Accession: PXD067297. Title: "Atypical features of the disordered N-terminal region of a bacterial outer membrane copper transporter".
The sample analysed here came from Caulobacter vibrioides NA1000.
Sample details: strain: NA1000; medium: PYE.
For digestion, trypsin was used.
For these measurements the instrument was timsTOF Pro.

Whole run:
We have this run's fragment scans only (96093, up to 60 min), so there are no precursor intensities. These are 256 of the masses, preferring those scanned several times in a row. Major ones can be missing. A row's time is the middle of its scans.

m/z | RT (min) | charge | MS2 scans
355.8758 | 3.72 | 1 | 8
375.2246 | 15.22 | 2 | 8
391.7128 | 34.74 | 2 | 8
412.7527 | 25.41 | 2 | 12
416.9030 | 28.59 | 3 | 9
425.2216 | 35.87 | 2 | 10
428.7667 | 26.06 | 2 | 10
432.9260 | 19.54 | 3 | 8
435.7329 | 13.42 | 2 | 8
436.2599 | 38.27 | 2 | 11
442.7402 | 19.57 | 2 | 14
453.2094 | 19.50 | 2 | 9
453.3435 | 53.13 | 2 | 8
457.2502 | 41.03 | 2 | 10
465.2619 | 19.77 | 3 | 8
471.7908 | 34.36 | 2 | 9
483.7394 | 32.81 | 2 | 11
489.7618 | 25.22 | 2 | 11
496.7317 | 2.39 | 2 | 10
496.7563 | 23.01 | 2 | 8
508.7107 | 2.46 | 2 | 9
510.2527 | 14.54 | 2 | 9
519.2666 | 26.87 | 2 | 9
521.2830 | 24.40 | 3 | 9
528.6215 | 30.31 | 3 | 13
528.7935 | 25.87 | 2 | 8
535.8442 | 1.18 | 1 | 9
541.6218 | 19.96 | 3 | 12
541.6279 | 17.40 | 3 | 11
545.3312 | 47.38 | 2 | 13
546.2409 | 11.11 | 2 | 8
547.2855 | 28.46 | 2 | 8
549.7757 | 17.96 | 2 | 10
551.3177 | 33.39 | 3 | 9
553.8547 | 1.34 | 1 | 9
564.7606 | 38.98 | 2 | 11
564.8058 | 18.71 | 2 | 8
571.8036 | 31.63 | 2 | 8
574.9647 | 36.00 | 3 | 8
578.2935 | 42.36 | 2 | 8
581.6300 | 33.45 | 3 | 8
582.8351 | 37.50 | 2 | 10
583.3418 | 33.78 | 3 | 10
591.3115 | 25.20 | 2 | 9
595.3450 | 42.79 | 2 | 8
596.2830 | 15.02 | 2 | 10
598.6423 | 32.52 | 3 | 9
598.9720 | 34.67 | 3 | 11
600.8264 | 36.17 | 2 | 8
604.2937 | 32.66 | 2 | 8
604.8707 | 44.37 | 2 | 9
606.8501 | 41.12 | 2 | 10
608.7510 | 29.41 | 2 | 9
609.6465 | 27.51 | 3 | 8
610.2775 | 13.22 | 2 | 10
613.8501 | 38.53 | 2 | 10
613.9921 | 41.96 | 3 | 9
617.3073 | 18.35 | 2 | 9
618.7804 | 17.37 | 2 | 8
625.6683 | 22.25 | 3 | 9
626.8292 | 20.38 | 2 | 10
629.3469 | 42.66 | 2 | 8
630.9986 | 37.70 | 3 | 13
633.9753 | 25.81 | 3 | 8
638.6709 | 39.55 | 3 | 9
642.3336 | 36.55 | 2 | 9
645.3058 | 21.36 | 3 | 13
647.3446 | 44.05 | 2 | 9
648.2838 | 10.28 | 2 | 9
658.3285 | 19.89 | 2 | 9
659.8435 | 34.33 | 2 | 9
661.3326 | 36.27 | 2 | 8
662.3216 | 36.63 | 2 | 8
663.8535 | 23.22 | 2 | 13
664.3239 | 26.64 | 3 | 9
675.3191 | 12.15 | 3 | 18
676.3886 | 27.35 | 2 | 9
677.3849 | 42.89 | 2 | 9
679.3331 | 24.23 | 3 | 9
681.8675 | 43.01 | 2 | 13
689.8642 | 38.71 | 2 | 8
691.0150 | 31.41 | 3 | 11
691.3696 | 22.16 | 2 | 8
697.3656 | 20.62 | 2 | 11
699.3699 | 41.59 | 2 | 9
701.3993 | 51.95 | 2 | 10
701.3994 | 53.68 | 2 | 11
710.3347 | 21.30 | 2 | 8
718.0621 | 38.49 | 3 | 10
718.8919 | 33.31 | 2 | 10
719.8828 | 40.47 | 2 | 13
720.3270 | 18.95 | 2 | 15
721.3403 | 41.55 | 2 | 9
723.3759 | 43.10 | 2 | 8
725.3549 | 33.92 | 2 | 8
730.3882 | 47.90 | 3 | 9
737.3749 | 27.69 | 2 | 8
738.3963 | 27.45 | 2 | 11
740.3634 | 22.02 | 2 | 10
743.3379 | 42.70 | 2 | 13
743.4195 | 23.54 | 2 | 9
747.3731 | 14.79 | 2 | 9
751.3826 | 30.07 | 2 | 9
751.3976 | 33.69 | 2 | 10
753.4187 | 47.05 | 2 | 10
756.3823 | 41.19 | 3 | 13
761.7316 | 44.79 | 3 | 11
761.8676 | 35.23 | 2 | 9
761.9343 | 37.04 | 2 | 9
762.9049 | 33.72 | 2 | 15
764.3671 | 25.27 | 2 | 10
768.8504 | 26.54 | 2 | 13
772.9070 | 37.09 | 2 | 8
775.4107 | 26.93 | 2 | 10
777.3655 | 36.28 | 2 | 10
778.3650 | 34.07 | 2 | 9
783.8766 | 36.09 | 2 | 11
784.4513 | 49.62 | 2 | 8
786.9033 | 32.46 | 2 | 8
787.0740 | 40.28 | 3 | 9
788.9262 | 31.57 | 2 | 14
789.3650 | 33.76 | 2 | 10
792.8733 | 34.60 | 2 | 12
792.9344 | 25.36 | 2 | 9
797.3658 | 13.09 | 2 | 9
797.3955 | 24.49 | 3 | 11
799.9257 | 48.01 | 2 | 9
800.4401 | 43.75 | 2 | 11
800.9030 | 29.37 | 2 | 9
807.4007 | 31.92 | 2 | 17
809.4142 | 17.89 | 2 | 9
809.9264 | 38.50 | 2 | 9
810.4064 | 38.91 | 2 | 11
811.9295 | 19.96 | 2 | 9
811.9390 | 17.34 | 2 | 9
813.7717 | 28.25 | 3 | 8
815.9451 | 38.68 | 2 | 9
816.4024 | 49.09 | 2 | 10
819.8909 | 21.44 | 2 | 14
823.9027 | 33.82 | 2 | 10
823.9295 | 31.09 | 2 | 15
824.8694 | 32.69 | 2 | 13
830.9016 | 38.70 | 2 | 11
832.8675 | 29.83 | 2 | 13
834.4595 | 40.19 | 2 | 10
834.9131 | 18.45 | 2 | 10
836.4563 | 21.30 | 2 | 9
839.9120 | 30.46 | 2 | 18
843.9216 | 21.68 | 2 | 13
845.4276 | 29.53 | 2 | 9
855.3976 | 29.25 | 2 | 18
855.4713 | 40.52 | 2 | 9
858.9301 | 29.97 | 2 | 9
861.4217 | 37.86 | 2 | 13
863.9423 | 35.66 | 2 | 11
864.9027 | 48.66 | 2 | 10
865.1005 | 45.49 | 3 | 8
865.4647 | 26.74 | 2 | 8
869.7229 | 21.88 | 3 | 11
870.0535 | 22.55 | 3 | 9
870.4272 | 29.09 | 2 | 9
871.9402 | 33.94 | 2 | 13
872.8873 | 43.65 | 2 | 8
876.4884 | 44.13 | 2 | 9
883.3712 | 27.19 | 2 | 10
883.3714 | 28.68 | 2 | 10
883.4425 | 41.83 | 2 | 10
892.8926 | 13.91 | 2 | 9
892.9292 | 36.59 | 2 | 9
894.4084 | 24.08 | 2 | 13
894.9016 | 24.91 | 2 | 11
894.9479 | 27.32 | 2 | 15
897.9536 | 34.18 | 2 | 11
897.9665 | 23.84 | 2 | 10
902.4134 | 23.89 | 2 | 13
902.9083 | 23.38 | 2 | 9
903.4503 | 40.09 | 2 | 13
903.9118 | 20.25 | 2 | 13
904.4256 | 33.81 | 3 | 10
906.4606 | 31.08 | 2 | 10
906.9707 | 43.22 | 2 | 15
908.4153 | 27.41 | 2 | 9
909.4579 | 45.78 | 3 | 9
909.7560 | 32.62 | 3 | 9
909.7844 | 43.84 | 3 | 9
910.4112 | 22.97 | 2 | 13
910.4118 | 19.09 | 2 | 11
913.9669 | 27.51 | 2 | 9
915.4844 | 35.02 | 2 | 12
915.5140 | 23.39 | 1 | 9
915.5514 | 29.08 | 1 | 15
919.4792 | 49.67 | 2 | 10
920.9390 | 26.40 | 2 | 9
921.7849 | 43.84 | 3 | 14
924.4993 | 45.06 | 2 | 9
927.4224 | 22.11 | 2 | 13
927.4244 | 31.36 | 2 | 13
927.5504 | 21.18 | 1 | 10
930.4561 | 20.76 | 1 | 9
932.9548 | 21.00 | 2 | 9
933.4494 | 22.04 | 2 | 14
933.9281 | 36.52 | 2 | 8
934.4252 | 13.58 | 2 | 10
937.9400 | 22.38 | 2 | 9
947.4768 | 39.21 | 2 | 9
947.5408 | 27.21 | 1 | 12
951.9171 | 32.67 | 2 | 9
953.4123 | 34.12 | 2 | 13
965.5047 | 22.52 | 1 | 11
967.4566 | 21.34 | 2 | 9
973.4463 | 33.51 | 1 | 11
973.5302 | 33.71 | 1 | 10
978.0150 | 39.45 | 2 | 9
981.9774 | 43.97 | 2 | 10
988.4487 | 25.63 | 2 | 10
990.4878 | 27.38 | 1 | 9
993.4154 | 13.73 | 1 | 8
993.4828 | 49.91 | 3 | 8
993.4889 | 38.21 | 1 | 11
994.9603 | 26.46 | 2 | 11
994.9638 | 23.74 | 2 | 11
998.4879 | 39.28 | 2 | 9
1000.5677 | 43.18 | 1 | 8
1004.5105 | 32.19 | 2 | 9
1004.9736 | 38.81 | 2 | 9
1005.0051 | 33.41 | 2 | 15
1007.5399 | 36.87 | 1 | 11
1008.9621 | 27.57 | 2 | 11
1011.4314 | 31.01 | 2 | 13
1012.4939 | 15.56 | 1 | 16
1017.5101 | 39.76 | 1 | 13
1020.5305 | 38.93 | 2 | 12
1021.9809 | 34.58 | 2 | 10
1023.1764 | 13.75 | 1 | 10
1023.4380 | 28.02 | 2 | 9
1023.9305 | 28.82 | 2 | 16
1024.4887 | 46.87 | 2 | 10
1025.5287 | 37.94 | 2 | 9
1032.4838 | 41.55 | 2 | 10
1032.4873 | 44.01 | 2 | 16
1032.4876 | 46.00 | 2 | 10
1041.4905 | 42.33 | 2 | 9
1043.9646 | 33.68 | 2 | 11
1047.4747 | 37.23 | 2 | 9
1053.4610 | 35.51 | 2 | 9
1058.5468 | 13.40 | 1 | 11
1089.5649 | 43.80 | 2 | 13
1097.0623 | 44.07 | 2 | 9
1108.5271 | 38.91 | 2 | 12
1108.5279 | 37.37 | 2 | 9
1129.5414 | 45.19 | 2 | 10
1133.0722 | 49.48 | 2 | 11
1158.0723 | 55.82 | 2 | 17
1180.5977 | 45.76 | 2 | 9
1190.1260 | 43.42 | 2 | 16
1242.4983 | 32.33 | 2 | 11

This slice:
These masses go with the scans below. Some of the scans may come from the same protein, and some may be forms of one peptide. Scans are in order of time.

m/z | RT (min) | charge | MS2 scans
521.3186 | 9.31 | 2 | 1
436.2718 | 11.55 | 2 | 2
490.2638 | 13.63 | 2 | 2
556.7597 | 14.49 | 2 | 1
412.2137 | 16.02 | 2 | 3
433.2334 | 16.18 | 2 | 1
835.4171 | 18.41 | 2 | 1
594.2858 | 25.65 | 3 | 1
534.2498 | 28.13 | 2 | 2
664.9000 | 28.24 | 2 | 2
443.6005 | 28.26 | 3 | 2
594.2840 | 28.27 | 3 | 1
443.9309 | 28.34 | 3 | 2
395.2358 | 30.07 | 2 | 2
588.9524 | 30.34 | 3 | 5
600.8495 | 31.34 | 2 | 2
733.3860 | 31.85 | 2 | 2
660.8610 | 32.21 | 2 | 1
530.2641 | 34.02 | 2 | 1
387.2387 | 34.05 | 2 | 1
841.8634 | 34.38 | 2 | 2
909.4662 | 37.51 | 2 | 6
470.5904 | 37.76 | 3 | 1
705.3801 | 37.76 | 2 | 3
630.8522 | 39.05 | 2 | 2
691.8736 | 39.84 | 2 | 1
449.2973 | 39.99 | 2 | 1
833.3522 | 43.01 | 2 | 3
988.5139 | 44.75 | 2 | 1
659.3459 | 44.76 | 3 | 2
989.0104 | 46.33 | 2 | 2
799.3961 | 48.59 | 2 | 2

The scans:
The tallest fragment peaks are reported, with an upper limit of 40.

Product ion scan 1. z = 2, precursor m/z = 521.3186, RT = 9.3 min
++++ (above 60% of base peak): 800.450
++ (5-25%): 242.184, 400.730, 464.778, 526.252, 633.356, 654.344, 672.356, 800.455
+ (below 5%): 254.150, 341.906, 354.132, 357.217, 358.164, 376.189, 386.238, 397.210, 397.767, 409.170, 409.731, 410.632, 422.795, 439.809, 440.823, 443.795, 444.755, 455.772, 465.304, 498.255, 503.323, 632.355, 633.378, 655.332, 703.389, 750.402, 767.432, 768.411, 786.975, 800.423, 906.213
Matched peaks: no assignments
Best candidate: no reliable match

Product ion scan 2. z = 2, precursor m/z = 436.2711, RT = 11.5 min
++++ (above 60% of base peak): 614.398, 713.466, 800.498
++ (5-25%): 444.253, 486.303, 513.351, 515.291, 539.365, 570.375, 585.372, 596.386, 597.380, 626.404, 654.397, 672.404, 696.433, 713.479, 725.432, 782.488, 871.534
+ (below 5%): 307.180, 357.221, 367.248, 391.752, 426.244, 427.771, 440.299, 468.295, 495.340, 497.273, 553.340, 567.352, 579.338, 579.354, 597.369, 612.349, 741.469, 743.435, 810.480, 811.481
Matched peaks: 513.351: y4, 614.398: y5 +T, 713.466: y6 +V, 800.498: y7 +S, 515.291: b5, 612.349: b6 +P, 725.432: b7 +L, 495.340: y4-H2O, 596.386: y5-H2O, 597.369: y5-NH3, 696.433: y6-NH3, 782.488: y7-H2O, 871.534: prec, 357.221: internal VTR, 367.248: internal RPL, 444.253: internal SVTR, 468.295: internal TRPL
Best candidate: ASVTRPLK - firm, 99%
From: Phosphomannomutase/phosphoglucomutase (CCNA_02347, A0A0H3CAF5)

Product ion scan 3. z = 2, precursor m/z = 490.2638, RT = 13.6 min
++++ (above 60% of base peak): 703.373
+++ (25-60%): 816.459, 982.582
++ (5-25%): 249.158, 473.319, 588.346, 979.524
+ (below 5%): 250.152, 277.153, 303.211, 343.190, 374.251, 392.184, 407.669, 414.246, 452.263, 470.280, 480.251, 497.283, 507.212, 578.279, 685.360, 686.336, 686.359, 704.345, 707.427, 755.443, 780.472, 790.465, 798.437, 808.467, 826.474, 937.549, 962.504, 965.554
Matched peaks: 303.211: y2 +KR, 374.251: y3 +A, 473.319: y4 +V, 588.346: y5 +D, 703.373: y6 +D, 816.459: y7 +I, 277.153: b2 +YI, 392.184: b3 +D, 507.212: b4 +D, 685.360: y6-H2O, 686.336: y6-NH3, 343.190: y6-H2O²⁺, 798.437: y7-H2O, 249.158: a2, 979.524: prec
Best candidate: YIDDVAKR - firm, 99%
From: Phosphomannomutase/phosphoglucomutase (CCNA_02347, A0A0H3CAF5)

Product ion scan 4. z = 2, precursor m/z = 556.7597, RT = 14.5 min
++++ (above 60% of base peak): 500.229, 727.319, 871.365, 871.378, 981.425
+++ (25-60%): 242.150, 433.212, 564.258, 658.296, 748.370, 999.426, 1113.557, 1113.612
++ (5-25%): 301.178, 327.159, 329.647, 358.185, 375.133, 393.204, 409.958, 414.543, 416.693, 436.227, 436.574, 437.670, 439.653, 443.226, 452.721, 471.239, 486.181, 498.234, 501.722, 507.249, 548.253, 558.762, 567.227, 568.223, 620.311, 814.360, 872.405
Matched peaks: 433.212: y4, 564.258: y5 +M, 727.319: y6 +Y, 814.360: y7 +S, 871.378: y8 +G, 999.426: y9 +Q, 242.150: b2 +IQ, 358.185: y3-H2O, 981.425: y9-H2O, 548.253: prec-NH3²⁺
Best candidate: IQGSYMGSNR - firm, 99%
From: NAD/mycothiol-dependent formaldehyde dehydrogenase (CCNA_03124, A0A0H3CBH0)

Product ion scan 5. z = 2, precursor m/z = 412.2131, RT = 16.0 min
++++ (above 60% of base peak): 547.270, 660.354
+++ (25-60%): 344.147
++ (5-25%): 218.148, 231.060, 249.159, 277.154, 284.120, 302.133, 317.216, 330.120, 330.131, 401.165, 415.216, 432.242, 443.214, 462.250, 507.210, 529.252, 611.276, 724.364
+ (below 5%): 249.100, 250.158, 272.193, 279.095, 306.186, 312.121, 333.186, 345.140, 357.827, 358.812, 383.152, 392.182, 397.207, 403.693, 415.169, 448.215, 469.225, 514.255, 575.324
Relative to scan 3, this peptide measures about 156.10 Da lighter. The peaks in common include that scan's b2, b3 and b4. Shifted by that mass: that scan's y3 to 218.148 (y2 here), y4 to 317.216 (y3 here), y5 to 432.242 (y4 here), y6 to 547.270 (y5 here), y7 to 660.354 (y6 here).
Matched peaks: 218.148: y2 +AK, 317.216: y3 +V, 432.242: y4 +D, 547.270: y5 +D, 660.354: y6 +I, 277.154: b2 +YI, 392.182: b3 +D, 507.210: b4 +D, 415.216: y4-NH3, 529.252: y5-H2O, 249.159: a2, 403.693: prec-NH3²⁺, 231.060: internal DD, 330.131: internal DDV, 344.147: internal IDD, 401.165: internal DDVA, 443.214: internal IDDV
Best candidate: YIDDVAK - firm, 99%
From: Phosphomannomutase/phosphoglucomutase (CCNA_02347, A0A0H3CAF5)

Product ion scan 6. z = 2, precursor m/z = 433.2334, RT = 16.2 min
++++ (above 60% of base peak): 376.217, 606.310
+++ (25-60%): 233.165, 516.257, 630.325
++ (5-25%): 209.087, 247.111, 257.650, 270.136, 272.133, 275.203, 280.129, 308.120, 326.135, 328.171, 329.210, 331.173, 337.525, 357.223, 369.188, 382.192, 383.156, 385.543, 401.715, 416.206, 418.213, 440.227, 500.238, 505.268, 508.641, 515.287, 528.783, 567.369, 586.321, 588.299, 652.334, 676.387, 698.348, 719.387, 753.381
Matched peaks: no assignments
Best candidate: not identified

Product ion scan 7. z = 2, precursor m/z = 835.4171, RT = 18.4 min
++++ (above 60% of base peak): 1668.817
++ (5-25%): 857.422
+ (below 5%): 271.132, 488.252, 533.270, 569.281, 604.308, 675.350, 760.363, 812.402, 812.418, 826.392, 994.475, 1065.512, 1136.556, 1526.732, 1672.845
Matched peaks: no assignments
Best candidate: unassigned
Part of the spectrum fits: AAQYVAAHPGEVC[+57.0215]PAK, 2+, precursor 834.91. Ions: 533.270: b5, 604.308: b6, 675.350: b7, 760.363: y7, 812.402: b8, 857.422: y8, 994.475: y9, 1065.512: y10, 1136.556: y11, 1526.732: y14

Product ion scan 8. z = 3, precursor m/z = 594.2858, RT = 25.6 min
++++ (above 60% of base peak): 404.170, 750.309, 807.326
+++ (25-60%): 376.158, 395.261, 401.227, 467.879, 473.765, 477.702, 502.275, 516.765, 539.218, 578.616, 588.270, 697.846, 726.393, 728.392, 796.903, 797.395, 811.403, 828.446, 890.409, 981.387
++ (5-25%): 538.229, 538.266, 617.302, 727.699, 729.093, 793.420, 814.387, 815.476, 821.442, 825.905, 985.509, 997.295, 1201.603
Matched peaks: 538.229: y4, 750.309: y6 +PD, 807.326: y7 +G, 404.170: y7²⁺, 477.702: y8²⁺ +F, 796.903: y14²⁺, 726.393: b7, 588.270: prec-H2O³⁺
Best candidate: MGAQKPLTFGPDEM[+15.9949]SR - good, 90%
From: Phosphomannomutase/phosphoglucomutase (CCNA_02347, A0A0H3CAF5)

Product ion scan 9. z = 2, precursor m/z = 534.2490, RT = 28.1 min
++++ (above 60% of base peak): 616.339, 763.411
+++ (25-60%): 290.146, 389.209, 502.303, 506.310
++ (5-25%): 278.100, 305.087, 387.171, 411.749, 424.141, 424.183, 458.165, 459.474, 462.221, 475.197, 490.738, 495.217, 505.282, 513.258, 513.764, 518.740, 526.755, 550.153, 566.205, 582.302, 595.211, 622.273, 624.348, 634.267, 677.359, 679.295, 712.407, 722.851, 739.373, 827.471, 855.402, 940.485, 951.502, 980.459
Matched peaks: 290.146: y2 +DR, 389.209: y3 +V, 502.303: y4 +L, 616.339: y5 +N, 763.411: y6 +F, 462.221: y7²⁺ +C[+57.0215], 980.459: y8 +G, 490.738: y8²⁺, 305.087: b3 +SGC[+57.0215], 566.205: b5 +FN, 679.295: b6 +L
Best candidate: SGC[+57.0215]FNLVDR - firm, 99%
From: Curli production assembly/transport component csgg (CCNA_02207, A0A0H3CBG3)

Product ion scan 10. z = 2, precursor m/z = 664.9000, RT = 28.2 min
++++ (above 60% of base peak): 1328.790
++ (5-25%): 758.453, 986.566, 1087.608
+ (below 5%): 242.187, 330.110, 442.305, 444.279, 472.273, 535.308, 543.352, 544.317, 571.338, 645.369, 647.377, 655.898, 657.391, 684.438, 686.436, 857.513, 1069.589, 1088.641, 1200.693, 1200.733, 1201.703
Matched peaks: 544.317: y5, 645.369: y6 +T, 758.453: y7 +I, 857.513: y8 +V, 986.566: y9 +E, 1087.608: y10 +T, 1200.693: y11 +I, 242.187: b2 +KI, 472.273: b4 +TE, 571.338: b5 +V, 684.438: b6 +I, 1069.589: y10-H2O, 535.308: y10-H2O²⁺, 444.279: a4, 543.352: a5, 655.898: prec-H2O²⁺, 1328.790: prec, 1201.703: y11 iso1
Best candidate: KITEVITVNGVR - firm, 99%
From: Phosphomannomutase/phosphoglucomutase (CCNA_02347, A0A0H3CAF5)

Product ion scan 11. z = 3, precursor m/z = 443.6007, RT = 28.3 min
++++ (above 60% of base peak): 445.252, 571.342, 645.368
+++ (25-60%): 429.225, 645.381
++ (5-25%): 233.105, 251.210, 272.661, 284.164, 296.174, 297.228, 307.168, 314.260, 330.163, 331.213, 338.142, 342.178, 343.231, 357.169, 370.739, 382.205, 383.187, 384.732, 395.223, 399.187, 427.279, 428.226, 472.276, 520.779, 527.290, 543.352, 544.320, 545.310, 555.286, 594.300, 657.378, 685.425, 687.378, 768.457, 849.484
The same neutral mass as scan 10, at another charge and at about the same time. Shared peaks include scan 10's b4, b5, y5 and y6.
Matched peaks: 331.213: y3 +GVR, 445.252: y4 +N, 544.320: y5 +V, 272.661: y5²⁺, 645.368: y6 +T, 343.231: b3 +KIT, 472.276: b4 +E, 571.342: b5 +V, 428.226: y4-NH3, 527.290: y5-NH3, 768.457: b7-NH3, 384.732: b7-NH3²⁺, 543.352: a5
Best candidate: KITEVITVNGVR - firm, 99%
From: Phosphomannomutase/phosphoglucomutase (CCNA_02347, A0A0H3CAF5)

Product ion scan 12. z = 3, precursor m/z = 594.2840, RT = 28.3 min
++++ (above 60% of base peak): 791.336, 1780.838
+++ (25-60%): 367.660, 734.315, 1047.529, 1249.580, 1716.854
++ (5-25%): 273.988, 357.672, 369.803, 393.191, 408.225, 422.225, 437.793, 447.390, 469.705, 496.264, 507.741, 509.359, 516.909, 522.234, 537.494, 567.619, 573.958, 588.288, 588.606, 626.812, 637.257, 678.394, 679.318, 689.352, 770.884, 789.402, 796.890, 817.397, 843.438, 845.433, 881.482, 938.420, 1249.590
Matched peaks: 393.191: y3 +MSR, 522.234: y4 +E, 637.257: y5 +D, 734.315: y6 +P, 367.660: y6²⁺, 791.336: y7 +G, 469.705: y8²⁺ +F, 1249.590: y11 +PLT, 689.352: y12²⁺ +K, 817.397: y15²⁺ +GAQ, 843.438: b8, 422.225: b8²⁺, 1047.529: b10 +FG, 678.394: b7-CH4SO, 588.606: prec-NH3³⁺, 1780.838: prec
Best candidate: M[+15.9949]GAQKPLTFGPDEMSR - firm, 99%
From: Phosphomannomutase/phosphoglucomutase (CCNA_02347, A0A0H3CAF5)

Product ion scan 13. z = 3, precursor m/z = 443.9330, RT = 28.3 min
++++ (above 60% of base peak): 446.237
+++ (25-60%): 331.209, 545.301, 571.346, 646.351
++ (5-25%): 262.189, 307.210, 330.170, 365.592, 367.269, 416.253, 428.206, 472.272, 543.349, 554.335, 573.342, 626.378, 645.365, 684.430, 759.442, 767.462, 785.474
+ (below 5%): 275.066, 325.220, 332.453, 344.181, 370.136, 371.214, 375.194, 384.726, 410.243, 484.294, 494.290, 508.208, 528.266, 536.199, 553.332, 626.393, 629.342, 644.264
Compared with scan 10, the neutral mass is about 0.99 Da heavier. Recurring here: that scan's b4, b5 and b6. Moved by the same mass: scan 10's y5 to 545.301, y6 to 646.351, y7 to 759.442.
Matched peaks: 331.209: y3 +GVR, 446.237: y4 +N[+0.9840], 545.301: y5 +V, 646.351: y6 +T, 759.442: y7 +I, 472.272: b4, 571.346: b5 +V, 684.430: b6 +I, 785.474: b7 +T, 371.214: y7-H2O²⁺, 325.220: b3-H2O, 553.332: b5-H2O, 767.462: b7-H2O, 384.726: b7-NH3²⁺, 543.349: a5, 344.181: internal ITE
Best candidate: KITEVITVN[+0.9840]GVR - good, 90%
From: Phosphomannomutase/phosphoglucomutase (CCNA_02347, A0A0H3CAF5)

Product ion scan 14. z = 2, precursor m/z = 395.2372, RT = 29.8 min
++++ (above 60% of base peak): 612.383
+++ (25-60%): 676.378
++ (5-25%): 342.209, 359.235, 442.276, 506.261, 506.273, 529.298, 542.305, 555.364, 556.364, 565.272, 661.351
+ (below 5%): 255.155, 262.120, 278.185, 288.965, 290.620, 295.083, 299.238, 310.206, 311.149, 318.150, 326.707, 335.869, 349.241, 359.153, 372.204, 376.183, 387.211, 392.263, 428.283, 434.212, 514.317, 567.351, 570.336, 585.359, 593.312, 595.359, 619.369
Matched peaks: 359.235: y3 +LAR, 506.273: y4 +M[+15.9949], 619.369: y5 +L, 676.378: y6 +G, 342.209: y3-NH3, 442.276: y4-CH4SO, 555.364: y5-CH4SO, 612.383: y6-CH4SO, 318.150: internal GLM[+15.9949]
Best candidate: IGLM[+15.9949]LAR - firm, 98%
From: Phosphomannomutase/phosphoglucomutase (CCNA_02347, A0A0H3CAF5)

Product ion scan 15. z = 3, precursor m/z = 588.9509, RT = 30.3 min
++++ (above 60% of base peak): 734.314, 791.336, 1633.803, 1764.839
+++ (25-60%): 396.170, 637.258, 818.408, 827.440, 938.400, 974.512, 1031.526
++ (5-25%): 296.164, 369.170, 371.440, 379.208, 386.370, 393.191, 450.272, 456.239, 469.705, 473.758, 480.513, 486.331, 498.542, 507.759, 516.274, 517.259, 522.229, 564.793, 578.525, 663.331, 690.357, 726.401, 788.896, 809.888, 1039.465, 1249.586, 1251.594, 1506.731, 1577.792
Compared with scan 12, the neutral mass is about 16.00 Da lighter. Recurring here: scan 12's y3, y4, y5, y6, y7, y8²⁺ and y11. Shifted by that mass: that scan's b8 to 827.440, b10 to 1031.526.
Matched peaks: 393.191: y3 +MSR, 522.229: y4 +E, 637.258: y5 +D, 734.314: y6 +P, 791.336: y7 +G, 396.170: y7²⁺, 938.400: y8 +F, 469.705: y8²⁺, 1039.465: y9 +T, 1249.586: y11 +PL, 788.896: y14²⁺ +AQK, 1633.803: y15 +G, 726.401: b7, 827.440: b8 +T, 974.512: b9 +F, 1031.526: b10 +G, 516.274: b10²⁺, 564.793: b11²⁺ +P, 507.759: b10-NH3²⁺, 1764.839: prec
Best candidate: MGAQKPLTFGPDEMSR - firm, 99%
From: Phosphomannomutase/phosphoglucomutase (CCNA_02347, A0A0H3CAF5)

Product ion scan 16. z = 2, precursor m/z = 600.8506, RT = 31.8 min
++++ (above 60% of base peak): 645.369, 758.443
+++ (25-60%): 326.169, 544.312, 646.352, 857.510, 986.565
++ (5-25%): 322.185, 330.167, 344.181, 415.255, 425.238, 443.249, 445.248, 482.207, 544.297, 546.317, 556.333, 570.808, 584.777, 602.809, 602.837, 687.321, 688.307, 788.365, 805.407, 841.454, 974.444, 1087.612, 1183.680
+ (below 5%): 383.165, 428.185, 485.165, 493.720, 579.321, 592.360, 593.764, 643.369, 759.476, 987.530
Against scan 11, the neutral mass is about 128.09 Da lighter. Recurring here: that scan's y4, y5 and y6. Shifted by that mass: that scan's b4 to 344.181 (b3 here), b5 to 443.249 (b4 here).
Matched peaks: 445.248: y4, 544.312: y5 +V, 645.369: y6 +T, 758.443: y7 +I, 857.510: y8 +V, 986.565: y9 +E, 1087.612: y10 +T, 344.181: b3 +ITE, 443.249: b4 +V, 556.333: b5 +I, 326.169: b3-H2O, 425.238: b4-H2O, 415.255: a4, 330.167: internal TEV
Best candidate: ITEVITVNGVR - firm, 99%
From: Phosphomannomutase/phosphoglucomutase (CCNA_02347, A0A0H3CAF5)

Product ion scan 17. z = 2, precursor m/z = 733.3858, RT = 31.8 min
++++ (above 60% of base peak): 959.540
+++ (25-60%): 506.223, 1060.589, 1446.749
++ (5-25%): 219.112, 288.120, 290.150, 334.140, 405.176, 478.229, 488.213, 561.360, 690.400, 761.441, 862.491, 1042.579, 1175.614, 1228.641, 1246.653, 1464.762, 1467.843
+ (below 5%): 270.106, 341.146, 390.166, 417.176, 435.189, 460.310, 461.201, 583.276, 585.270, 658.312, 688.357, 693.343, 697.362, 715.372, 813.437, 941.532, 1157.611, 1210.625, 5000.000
Matched peaks: no assignments
Best candidate: no reliable match
Part of the spectrum fits: AFADTPTAETTLVK, 2+, precursor 732.88. Ions: 219.112: b2, 290.150: b3, 405.176: b4, 460.310: y4, 506.223: b5, 561.360: y5, 690.400: y6, 761.441: y7, 862.491: y8, 959.540: y9, 1060.589: y10, 1175.614: y11, 1246.653: y12

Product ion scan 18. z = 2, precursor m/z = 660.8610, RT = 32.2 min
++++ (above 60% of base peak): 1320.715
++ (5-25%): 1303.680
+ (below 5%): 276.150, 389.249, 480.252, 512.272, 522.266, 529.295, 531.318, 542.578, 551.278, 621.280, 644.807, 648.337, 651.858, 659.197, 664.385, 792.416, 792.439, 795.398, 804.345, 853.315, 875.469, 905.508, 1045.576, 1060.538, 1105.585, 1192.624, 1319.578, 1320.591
Matched peaks: 480.252: y4, 551.278: y5 +A, 792.416: y8 +GAL, 905.508: y9 +L, 1105.585: y11 +AE, 1192.624: y12 +S, 529.295: b5, 1045.576: b11, 512.272: b5-NH3, 651.858: prec-H2O²⁺, 1320.715: prec
Best candidate: KSAELGALAGFEK - good, 90%
From: Phosphomannomutase/phosphoglucomutase (CCNA_02347, A0A0H3CAF5)

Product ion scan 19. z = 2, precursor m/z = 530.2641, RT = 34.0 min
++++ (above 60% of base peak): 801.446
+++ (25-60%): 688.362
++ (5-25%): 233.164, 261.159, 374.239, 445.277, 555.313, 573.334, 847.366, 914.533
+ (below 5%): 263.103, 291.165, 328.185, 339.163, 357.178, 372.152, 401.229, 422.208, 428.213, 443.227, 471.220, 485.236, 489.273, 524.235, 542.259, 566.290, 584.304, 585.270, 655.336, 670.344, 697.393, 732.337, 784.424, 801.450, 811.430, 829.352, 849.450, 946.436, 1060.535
Matched peaks: 291.165: y3 +SGK, 422.208: y4 +M, 585.270: y5 +Y, 732.337: y6 +F, 847.366: y7 +D, 946.436: y8 +V, 328.185: b3 +LVD, 829.352: y7-H2O
Best candidate: LVDFYMSGK - good, 90%
From: NAD/mycothiol-dependent formaldehyde dehydrogenase (CCNA_03124, A0A0H3CBH0)

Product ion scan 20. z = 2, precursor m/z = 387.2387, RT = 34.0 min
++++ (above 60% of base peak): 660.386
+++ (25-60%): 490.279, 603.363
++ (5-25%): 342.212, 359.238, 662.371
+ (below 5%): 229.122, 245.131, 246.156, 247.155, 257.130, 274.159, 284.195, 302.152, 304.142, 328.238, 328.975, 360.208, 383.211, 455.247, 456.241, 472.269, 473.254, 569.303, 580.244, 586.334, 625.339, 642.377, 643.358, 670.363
Relative to scan 14, this peptide measures about 16.00 Da lighter. The peaks in common include scan 14's y3. Shifted by that mass: that scan's y4 to 490.279, y5 to 603.363, y6 to 660.386.
Matched peaks: 246.156: y2 +AR, 359.238: y3 +L, 490.279: y4 +M, 603.363: y5 +L, 660.386: y6 +G, 284.195: b3 +IGL, 342.212: y3-NH3, 472.269: y4-H2O, 473.254: y4-NH3, 586.334: y5-NH3, 643.358: y6-NH3, 245.131: internal LM, 302.152: internal GLM
Best candidate: IGLMLAR - firm, 99%
From: Phosphomannomutase/phosphoglucomutase (CCNA_02347, A0A0H3CAF5)

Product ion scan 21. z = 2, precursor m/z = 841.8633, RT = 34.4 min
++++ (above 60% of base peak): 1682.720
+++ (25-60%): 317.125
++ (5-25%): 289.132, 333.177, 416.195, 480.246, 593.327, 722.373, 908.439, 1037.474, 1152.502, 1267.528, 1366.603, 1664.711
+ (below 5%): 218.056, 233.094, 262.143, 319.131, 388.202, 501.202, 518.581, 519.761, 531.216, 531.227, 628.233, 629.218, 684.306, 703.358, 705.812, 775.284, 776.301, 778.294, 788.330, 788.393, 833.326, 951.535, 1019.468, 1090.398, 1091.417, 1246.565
Matched peaks: 262.143: y2 +DK, 333.177: y3 +A, 480.246: y4 +F, 593.327: y5 +I, 722.373: y6 +E, 908.439: y8 +GE, 1037.474: y9 +E, 1152.502: y10 +D, 1267.528: y11 +D, 1366.603: y12 +V, 218.056: b2 +C[+57.0215]G, 317.125: b3 +V, 416.195: b4 +V, 531.227: b5 +D, 775.284: b7 +DE, 1090.398: b10 +GEE, 1019.468: y9-H2O, 628.233: b6-H2O, 289.132: a3, 388.202: a4, 1682.720: prec
Best candidate: C[+57.0215]GVVDDEGEEIFADK - firm, 99%
From: Phosphomannomutase/phosphoglucomutase (CCNA_02347, A0A0H3CAF5)

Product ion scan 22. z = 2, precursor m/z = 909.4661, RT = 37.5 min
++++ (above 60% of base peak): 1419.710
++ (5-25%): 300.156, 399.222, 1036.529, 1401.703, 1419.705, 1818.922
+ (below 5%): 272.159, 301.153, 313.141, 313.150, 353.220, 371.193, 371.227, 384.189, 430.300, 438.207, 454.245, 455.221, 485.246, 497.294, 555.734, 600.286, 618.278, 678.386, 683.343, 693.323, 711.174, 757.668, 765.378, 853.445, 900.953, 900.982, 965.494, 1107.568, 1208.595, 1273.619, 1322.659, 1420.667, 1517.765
Matched peaks: 430.300: y4, 965.494: y8, 1036.529: y9 +A, 1107.568: y10 +A, 1322.659: y12 +NT, 1419.710: y13 +P, 300.156: b3 +ADL, 399.222: b4 +V, 853.445: b9, 1401.703: y13-H2O, 765.378: b8-NH3, 272.159: a3, 371.227: a4, 900.953: prec-NH3²⁺, 313.150: internal PNT, 384.189: internal PNTA, 455.221: internal PNTAA
Best candidate: ADLVPNTAAYENEALVK - firm, 99%
From: Phosphomannomutase/phosphoglucomutase (CCNA_02347, A0A0H3CAF5)

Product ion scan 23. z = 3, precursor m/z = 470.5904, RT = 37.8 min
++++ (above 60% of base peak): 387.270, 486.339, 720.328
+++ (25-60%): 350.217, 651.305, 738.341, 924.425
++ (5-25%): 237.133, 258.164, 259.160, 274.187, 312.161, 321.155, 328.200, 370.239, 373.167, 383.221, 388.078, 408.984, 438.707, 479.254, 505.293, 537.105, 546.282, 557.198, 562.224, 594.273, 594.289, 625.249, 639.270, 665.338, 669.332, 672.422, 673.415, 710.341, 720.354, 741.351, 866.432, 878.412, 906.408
Matched peaks: 274.187: y2 +VR, 387.270: y3 +L, 486.339: y4 +V, 672.422: y5 +W, 237.133: b2 +VH, 350.217: b3 +L, 479.254: b4 +E, 594.289: b5 +D, 651.305: b6 +G, 738.341: b7 +S, 924.425: b8 +W, 370.239: y3-NH3, 328.200: y5-NH3²⁺, 720.328: b7-H2O, 906.408: b8-H2O, 710.341: a7
Best candidate: VHLEDGSWVLVR - firm, 98%
From: Phosphomannomutase/phosphoglucomutase (CCNA_02347, A0A0H3CAF5)

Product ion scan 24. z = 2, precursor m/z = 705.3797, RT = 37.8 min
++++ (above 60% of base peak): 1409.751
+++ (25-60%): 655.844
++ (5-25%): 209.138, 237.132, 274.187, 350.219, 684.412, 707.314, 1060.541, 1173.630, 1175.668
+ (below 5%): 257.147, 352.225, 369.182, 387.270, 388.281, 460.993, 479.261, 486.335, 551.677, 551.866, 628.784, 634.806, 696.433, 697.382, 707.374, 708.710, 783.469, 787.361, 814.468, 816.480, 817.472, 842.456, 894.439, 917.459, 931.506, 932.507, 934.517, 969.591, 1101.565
Same neutral mass as scan 23, in a different charge state and at about the same time. Shared peaks include scan 23's b2, b3, b4, y2, y3 and y4.
Matched peaks: 274.187: y2 +VR, 387.270: y3 +L, 486.335: y4 +V, 816.480: y7 +GSW, 931.506: y8 +D, 1060.541: y9 +E, 1173.630: y10 +L, 655.844: y11²⁺ +H, 237.132: b2 +VH, 350.219: b3 +L, 479.261: b4 +E, 209.138: a2, 1409.751: prec, 932.507: y8 iso1
Best candidate: VHLEDGSWVLVR - firm, 99%
From: Phosphomannomutase/phosphoglucomutase (CCNA_02347, A0A0H3CAF5)

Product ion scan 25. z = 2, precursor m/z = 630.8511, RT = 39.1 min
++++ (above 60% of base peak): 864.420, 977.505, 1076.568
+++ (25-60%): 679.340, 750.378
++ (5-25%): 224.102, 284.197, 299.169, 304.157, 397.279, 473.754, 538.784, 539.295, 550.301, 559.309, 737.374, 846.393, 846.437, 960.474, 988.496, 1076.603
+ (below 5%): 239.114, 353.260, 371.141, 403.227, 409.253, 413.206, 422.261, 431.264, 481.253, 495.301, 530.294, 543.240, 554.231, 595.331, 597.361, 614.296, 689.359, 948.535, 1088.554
Matched peaks: 304.157: y2 +ER, 403.227: y3 +V, 550.301: y4 +F, 679.340: y5 +E, 750.378: y6 +A, 864.420: y7 +N, 977.505: y8 +L, 1076.568: y9 +V, 538.784: y9²⁺, 595.331: y10²⁺ +I, 284.197: b3 +AIV, 397.279: b4 +L, 960.474: y8-NH3, 299.169: internal LNA
Best candidate: AIVLNAEFVER - firm, 99%
From: Phosphomannomutase/phosphoglucomutase (CCNA_02347, A0A0H3CAF5)

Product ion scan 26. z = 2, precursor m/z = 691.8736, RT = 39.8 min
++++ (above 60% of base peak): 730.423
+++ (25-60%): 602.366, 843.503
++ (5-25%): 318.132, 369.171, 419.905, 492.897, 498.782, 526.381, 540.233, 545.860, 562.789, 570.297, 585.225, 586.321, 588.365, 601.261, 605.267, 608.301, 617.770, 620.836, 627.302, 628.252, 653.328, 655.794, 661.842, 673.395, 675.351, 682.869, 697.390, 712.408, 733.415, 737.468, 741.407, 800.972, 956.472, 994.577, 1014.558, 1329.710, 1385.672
Matched peaks: 602.366: y5, 673.395: y6 +A, 730.423: y7 +G, 843.503: y8 +I, 1014.558: y10 +GN, 369.171: b4, 540.233: b6 +GN, 653.328: b7 +I, 712.408: y7-H2O, 498.782: y10-H2O²⁺, 682.869: prec-H2O²⁺
Best candidate: [-17.0265]-QIGSGNIGATNVLR - good, 90%
From: Glycerol-3-phosphate acyltransferase (plsY, B8GZK4)

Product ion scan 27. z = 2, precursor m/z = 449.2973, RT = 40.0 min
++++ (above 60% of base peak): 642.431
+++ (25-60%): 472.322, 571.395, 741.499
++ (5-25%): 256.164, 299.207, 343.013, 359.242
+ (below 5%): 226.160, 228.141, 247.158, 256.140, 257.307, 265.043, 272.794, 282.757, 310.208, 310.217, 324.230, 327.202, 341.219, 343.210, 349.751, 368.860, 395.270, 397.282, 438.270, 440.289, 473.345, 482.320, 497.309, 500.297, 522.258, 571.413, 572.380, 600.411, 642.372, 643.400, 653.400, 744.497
Matched peaks: 359.242: y3 +LAR, 472.322: y4 +L, 571.395: y5 +V, 642.431: y6 +A, 741.499: y7 +V, 256.164: b3 +GVV, 327.202: b4 +A, 299.207: a4, 440.289: prec-H2O²⁺, 397.282: internal AVLL
Best candidate: GVVAVLLAR - firm, 99%
From: Glycerol-3-phosphate acyltransferase (plsY, B8GZK4)

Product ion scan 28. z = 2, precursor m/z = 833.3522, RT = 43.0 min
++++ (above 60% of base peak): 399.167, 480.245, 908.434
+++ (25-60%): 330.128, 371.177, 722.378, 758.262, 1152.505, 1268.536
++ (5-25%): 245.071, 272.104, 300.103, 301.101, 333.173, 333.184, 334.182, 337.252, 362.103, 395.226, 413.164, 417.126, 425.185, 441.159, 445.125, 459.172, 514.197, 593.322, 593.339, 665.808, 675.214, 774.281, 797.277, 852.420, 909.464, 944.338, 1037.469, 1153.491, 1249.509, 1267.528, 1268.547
Relative to scan 21, this peptide measures about 17.02 Da lighter. The peaks in common include scan 21's y3, y4, y5, y6, y8, y9, y10 and y11. Shifted by that mass: that scan's b3 to 300.103, b4 to 399.167, b5 to 514.197, b7 to 758.262.
Matched peaks: 333.173: y3 +ADK, 480.245: y4 +F, 593.322: y5 +I, 722.378: y6 +E, 908.434: y8 +GE, 1037.469: y9 +E, 1152.505: y10 +D, 1267.528: y11 +D, 300.103: b3 +C[+39.9949]GV, 399.167: b4 +V, 514.197: b5 +D, 758.262: b7 +DE, 944.338: b9 +GE, 1249.509: y11-H2O, 797.277: b8-H2O, 272.104: a3, 330.128: internal VDD, 417.126: internal DDEG, 459.172: internal VDDE
Best candidate: C[+39.9949]GVVDDEGEEIFADK - fair, 70%
From: Phosphomannomutase/phosphoglucomutase (CCNA_02347, A0A0H3CAF5), if the peptide is right

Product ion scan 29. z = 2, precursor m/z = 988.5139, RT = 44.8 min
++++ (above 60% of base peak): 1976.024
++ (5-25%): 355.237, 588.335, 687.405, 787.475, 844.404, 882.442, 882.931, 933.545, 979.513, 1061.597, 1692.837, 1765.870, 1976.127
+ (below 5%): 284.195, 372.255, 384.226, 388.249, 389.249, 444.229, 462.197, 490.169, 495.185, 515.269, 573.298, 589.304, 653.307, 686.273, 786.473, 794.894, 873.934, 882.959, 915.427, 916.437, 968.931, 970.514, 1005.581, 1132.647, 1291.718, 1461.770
Matched peaks: 388.249: y3 +LQK, 588.335: y5 +EA, 687.405: y6 +V, 786.473: y7 +V, 933.545: y8 +F, 1061.597: y10 +GA, 1132.647: y11 +A, 1461.770: y15, 1692.837: y17 +AC[+57.0215], 882.442: y18²⁺ +A, 284.195: b3 +VIA, 355.237: b4 +A, 515.269: b5 +C[+57.0215], 844.404: b9, 915.427: b10 +A, 873.934: y18-NH3²⁺, 979.513: prec-H2O²⁺, 1976.024: prec, 916.437: b10 iso1
Best candidate: VIAAC[+57.0215]GNGTAGAFVVEALQK - firm, 99%
From: Phosphomannomutase/phosphoglucomutase (CCNA_02347, A0A0H3CAF5)

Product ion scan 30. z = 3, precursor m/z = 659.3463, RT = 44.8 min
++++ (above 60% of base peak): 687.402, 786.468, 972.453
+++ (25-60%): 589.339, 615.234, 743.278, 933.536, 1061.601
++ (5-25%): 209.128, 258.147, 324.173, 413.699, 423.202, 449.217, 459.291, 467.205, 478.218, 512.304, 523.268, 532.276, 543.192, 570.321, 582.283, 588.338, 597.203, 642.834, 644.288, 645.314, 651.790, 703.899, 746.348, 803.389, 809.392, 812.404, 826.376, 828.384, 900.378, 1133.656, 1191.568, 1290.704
Same neutral mass as scan 29, in a different charge state and at about the same time. The peaks in common include that scan's y5, y6, y7, y8 and y10.
Matched peaks: 459.291: y4, 588.338: y5 +E, 687.402: y6 +V, 786.468: y7 +V, 933.536: y8 +F, 1061.601: y10 +GA, 1290.704: y13 +GTA, 972.453: b11, 258.147: y2-NH3, 570.321: y5-H2O, 826.376: b9-H2O
Best candidate: VIAAC[+57.0215]GNGTAGAFVVEALQK - good, 90%
From: Phosphomannomutase/phosphoglucomutase (CCNA_02347, A0A0H3CAF5)

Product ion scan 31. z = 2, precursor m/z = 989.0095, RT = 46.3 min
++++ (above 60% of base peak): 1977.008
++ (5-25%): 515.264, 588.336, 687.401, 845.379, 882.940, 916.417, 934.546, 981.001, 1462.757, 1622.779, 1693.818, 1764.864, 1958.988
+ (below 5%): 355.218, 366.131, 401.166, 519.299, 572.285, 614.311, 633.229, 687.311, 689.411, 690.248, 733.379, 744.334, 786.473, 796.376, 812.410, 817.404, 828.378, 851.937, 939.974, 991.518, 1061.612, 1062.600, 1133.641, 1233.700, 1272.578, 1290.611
Relative to scan 30, the neutral mass is about 0.99 Da heavier. The peaks in common include scan 30's y5, y6 and y7.
Matched peaks: 588.336: y5, 687.401: y6 +V, 786.473: y7 +V, 1462.757: y15, 1622.779: y16 +C[+57.0215], 1693.818: y17 +A, 1764.864: y18 +A, 882.940: y18²⁺, 515.264: b5, 572.285: b6 +G, 687.311: b7 +N[+0.9840], 744.334: b8 +G, 845.379: b9 +T, 916.417: b10 +A, 1290.611: b14, 1977.008: prec
Best candidate: VIAAC[+57.0215]GN[+0.9840]GTAGAFVVEALQK - firm, 98%
From: Phosphomannomutase/phosphoglucomutase (CCNA_02347, A0A0H3CAF5)

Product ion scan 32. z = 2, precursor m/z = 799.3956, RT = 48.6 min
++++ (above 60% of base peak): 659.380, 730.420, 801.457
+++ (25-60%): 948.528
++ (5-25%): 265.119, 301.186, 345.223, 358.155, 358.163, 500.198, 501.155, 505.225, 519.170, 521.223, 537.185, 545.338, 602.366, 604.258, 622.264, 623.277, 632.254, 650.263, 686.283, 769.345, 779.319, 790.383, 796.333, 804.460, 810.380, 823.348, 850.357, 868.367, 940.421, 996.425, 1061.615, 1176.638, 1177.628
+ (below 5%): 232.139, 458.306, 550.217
Matched peaks: 232.139: y2 +GR, 345.223: y3 +L, 458.306: y4 +I, 545.338: y5 +S, 659.380: y7 +GG, 730.420: y8 +A, 801.457: y9 +A, 948.528: y10 +F, 1061.615: y11 +L, 1176.638: y12 +D, 537.185: b4, 650.263: b5 +L, 868.367: b7 +FA, 996.425: b9 +AG, 519.170: b4-H2O, 632.254: b5-H2O, 779.319: b6-H2O, 850.357: b7-H2O, 265.119: a2, 622.264: a5, 790.383: prec-H2O²⁺, 505.225: internal EDLF, 521.223: internal YEDL
Best candidate: EYEDLFAAGGSILGR - firm, 99%
From: Phosphomannomutase/phosphoglucomutase (CCNA_02347, A0A0H3CAF5)

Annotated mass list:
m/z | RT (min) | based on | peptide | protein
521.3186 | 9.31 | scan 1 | unassigned | -
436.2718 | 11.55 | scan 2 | ASVTRPLK | Phosphomannomutase/phosphoglucomutase (A0A0H3CAF5)
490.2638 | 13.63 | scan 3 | YIDDVAKR | Phosphomannomutase/phosphoglucomutase (A0A0H3CAF5)
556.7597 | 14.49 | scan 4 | IQGSYMGSNR | NAD/mycothiol-dependent formaldehyde dehydrogenase (A0A0H3CBH0)
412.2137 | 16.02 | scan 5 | YIDDVAK | Phosphomannomutase/phosphoglucomutase (A0A0H3CAF5)
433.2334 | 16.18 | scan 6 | unassigned | -
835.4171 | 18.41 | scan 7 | unassigned | -
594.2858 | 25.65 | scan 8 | MGAQKPLTFGPDEM[+15.9949]SR | Phosphomannomutase/phosphoglucomutase (A0A0H3CAF5)
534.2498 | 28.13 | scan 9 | SGC[+57.0215]FNLVDR | Curli production assembly/transport component csgg (A0A0H3CBG3)
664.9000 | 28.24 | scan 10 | KITEVITVNGVR | Phosphomannomutase/phosphoglucomutase (A0A0H3CAF5)
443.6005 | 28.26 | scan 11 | KITEVITVNGVR | Phosphomannomutase/phosphoglucomutase (A0A0H3CAF5)
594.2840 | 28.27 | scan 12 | M[+15.9949]GAQKPLTFGPDEMSR | Phosphomannomutase/phosphoglucomutase (A0A0H3CAF5)
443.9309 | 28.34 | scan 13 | KITEVITVN[+0.9840]GVR | Phosphomannomutase/phosphoglucomutase (A0A0H3CAF5)
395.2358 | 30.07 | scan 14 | IGLM[+15.9949]LAR | Phosphomannomutase/phosphoglucomutase (A0A0H3CAF5)
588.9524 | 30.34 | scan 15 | MGAQKPLTFGPDEMSR | Phosphomannomutase/phosphoglucomutase (A0A0H3CAF5)
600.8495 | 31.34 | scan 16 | ITEVITVNGVR | Phosphomannomutase/phosphoglucomutase (A0A0H3CAF5)
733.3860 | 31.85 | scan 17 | unassigned | -
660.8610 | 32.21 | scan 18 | KSAELGALAGFEK | Phosphomannomutase/phosphoglucomutase (A0A0H3CAF5)
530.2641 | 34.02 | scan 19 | LVDFYMSGK | NAD/mycothiol-dependent formaldehyde dehydrogenase (A0A0H3CBH0)
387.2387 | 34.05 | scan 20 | IGLMLAR | Phosphomannomutase/phosphoglucomutase (A0A0H3CAF5)
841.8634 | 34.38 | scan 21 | C[+57.0215]GVVDDEGEEIFADK | Phosphomannomutase/phosphoglucomutase (A0A0H3CAF5)
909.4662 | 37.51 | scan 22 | ADLVPNTAAYENEALVK | Phosphomannomutase/phosphoglucomutase (A0A0H3CAF5)
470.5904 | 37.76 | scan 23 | VHLEDGSWVLVR | Phosphomannomutase/phosphoglucomutase (A0A0H3CAF5)
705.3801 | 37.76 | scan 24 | VHLEDGSWVLVR | Phosphomannomutase/phosphoglucomutase (A0A0H3CAF5)
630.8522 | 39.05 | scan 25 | AIVLNAEFVER | Phosphomannomutase/phosphoglucomutase (A0A0H3CAF5)
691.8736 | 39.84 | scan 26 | [-17.0265]-QIGSGNIGATNVLR | plsY
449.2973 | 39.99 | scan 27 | GVVAVLLAR | plsY
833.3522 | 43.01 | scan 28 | C[+39.9949]GVVDDEGEEIFADK (uncertain) | Phosphomannomutase/phosphoglucomutase (A0A0H3CAF5), if the peptide is right
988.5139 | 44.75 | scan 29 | VIAAC[+57.0215]GNGTAGAFVVEALQK | Phosphomannomutase/phosphoglucomutase (A0A0H3CAF5)
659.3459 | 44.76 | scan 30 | VIAAC[+57.0215]GNGTAGAFVVEALQK | Phosphomannomutase/phosphoglucomutase (A0A0H3CAF5)
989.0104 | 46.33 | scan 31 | VIAAC[+57.0215]GN[+0.9840]GTAGAFVVEALQK | Phosphomannomutase/phosphoglucomutase (A0A0H3CAF5)
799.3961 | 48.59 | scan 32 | EYEDLFAAGGSILGR | Phosphomannomutase/phosphoglucomutase (A0A0H3CAF5)

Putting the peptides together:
- Scans 2, 3, 5, 8, 10, 11, 12, 13, 14, 15, 16, 18, 20, 21, 22, 23, 24, 25, 29, 30, 31 and 32: 14 peptides of Phosphomannomutase/phosphoglucomutase (CCNA_02347, A0A0H3CAF5). These scans cover residues 7-23, 132-147, 150-160, 175-210, 265-286, 333-345 and 416-454 of its 498 residues. Scan 28 may belong here too.
- Scans 4 and 19: 2 peptides of NAD/mycothiol-dependent formaldehyde dehydrogenase (CCNA_03124, A0A0H3CBH0). These scans cover residues 305-314 and 322-330 of its 366 residues.
- Scans 26 and 27: 2 peptides of Glycerol-3-phosphate acyltransferase (plsY, B8GZK4). These scans cover residues 42-55 and 73-81 of its 218 residues.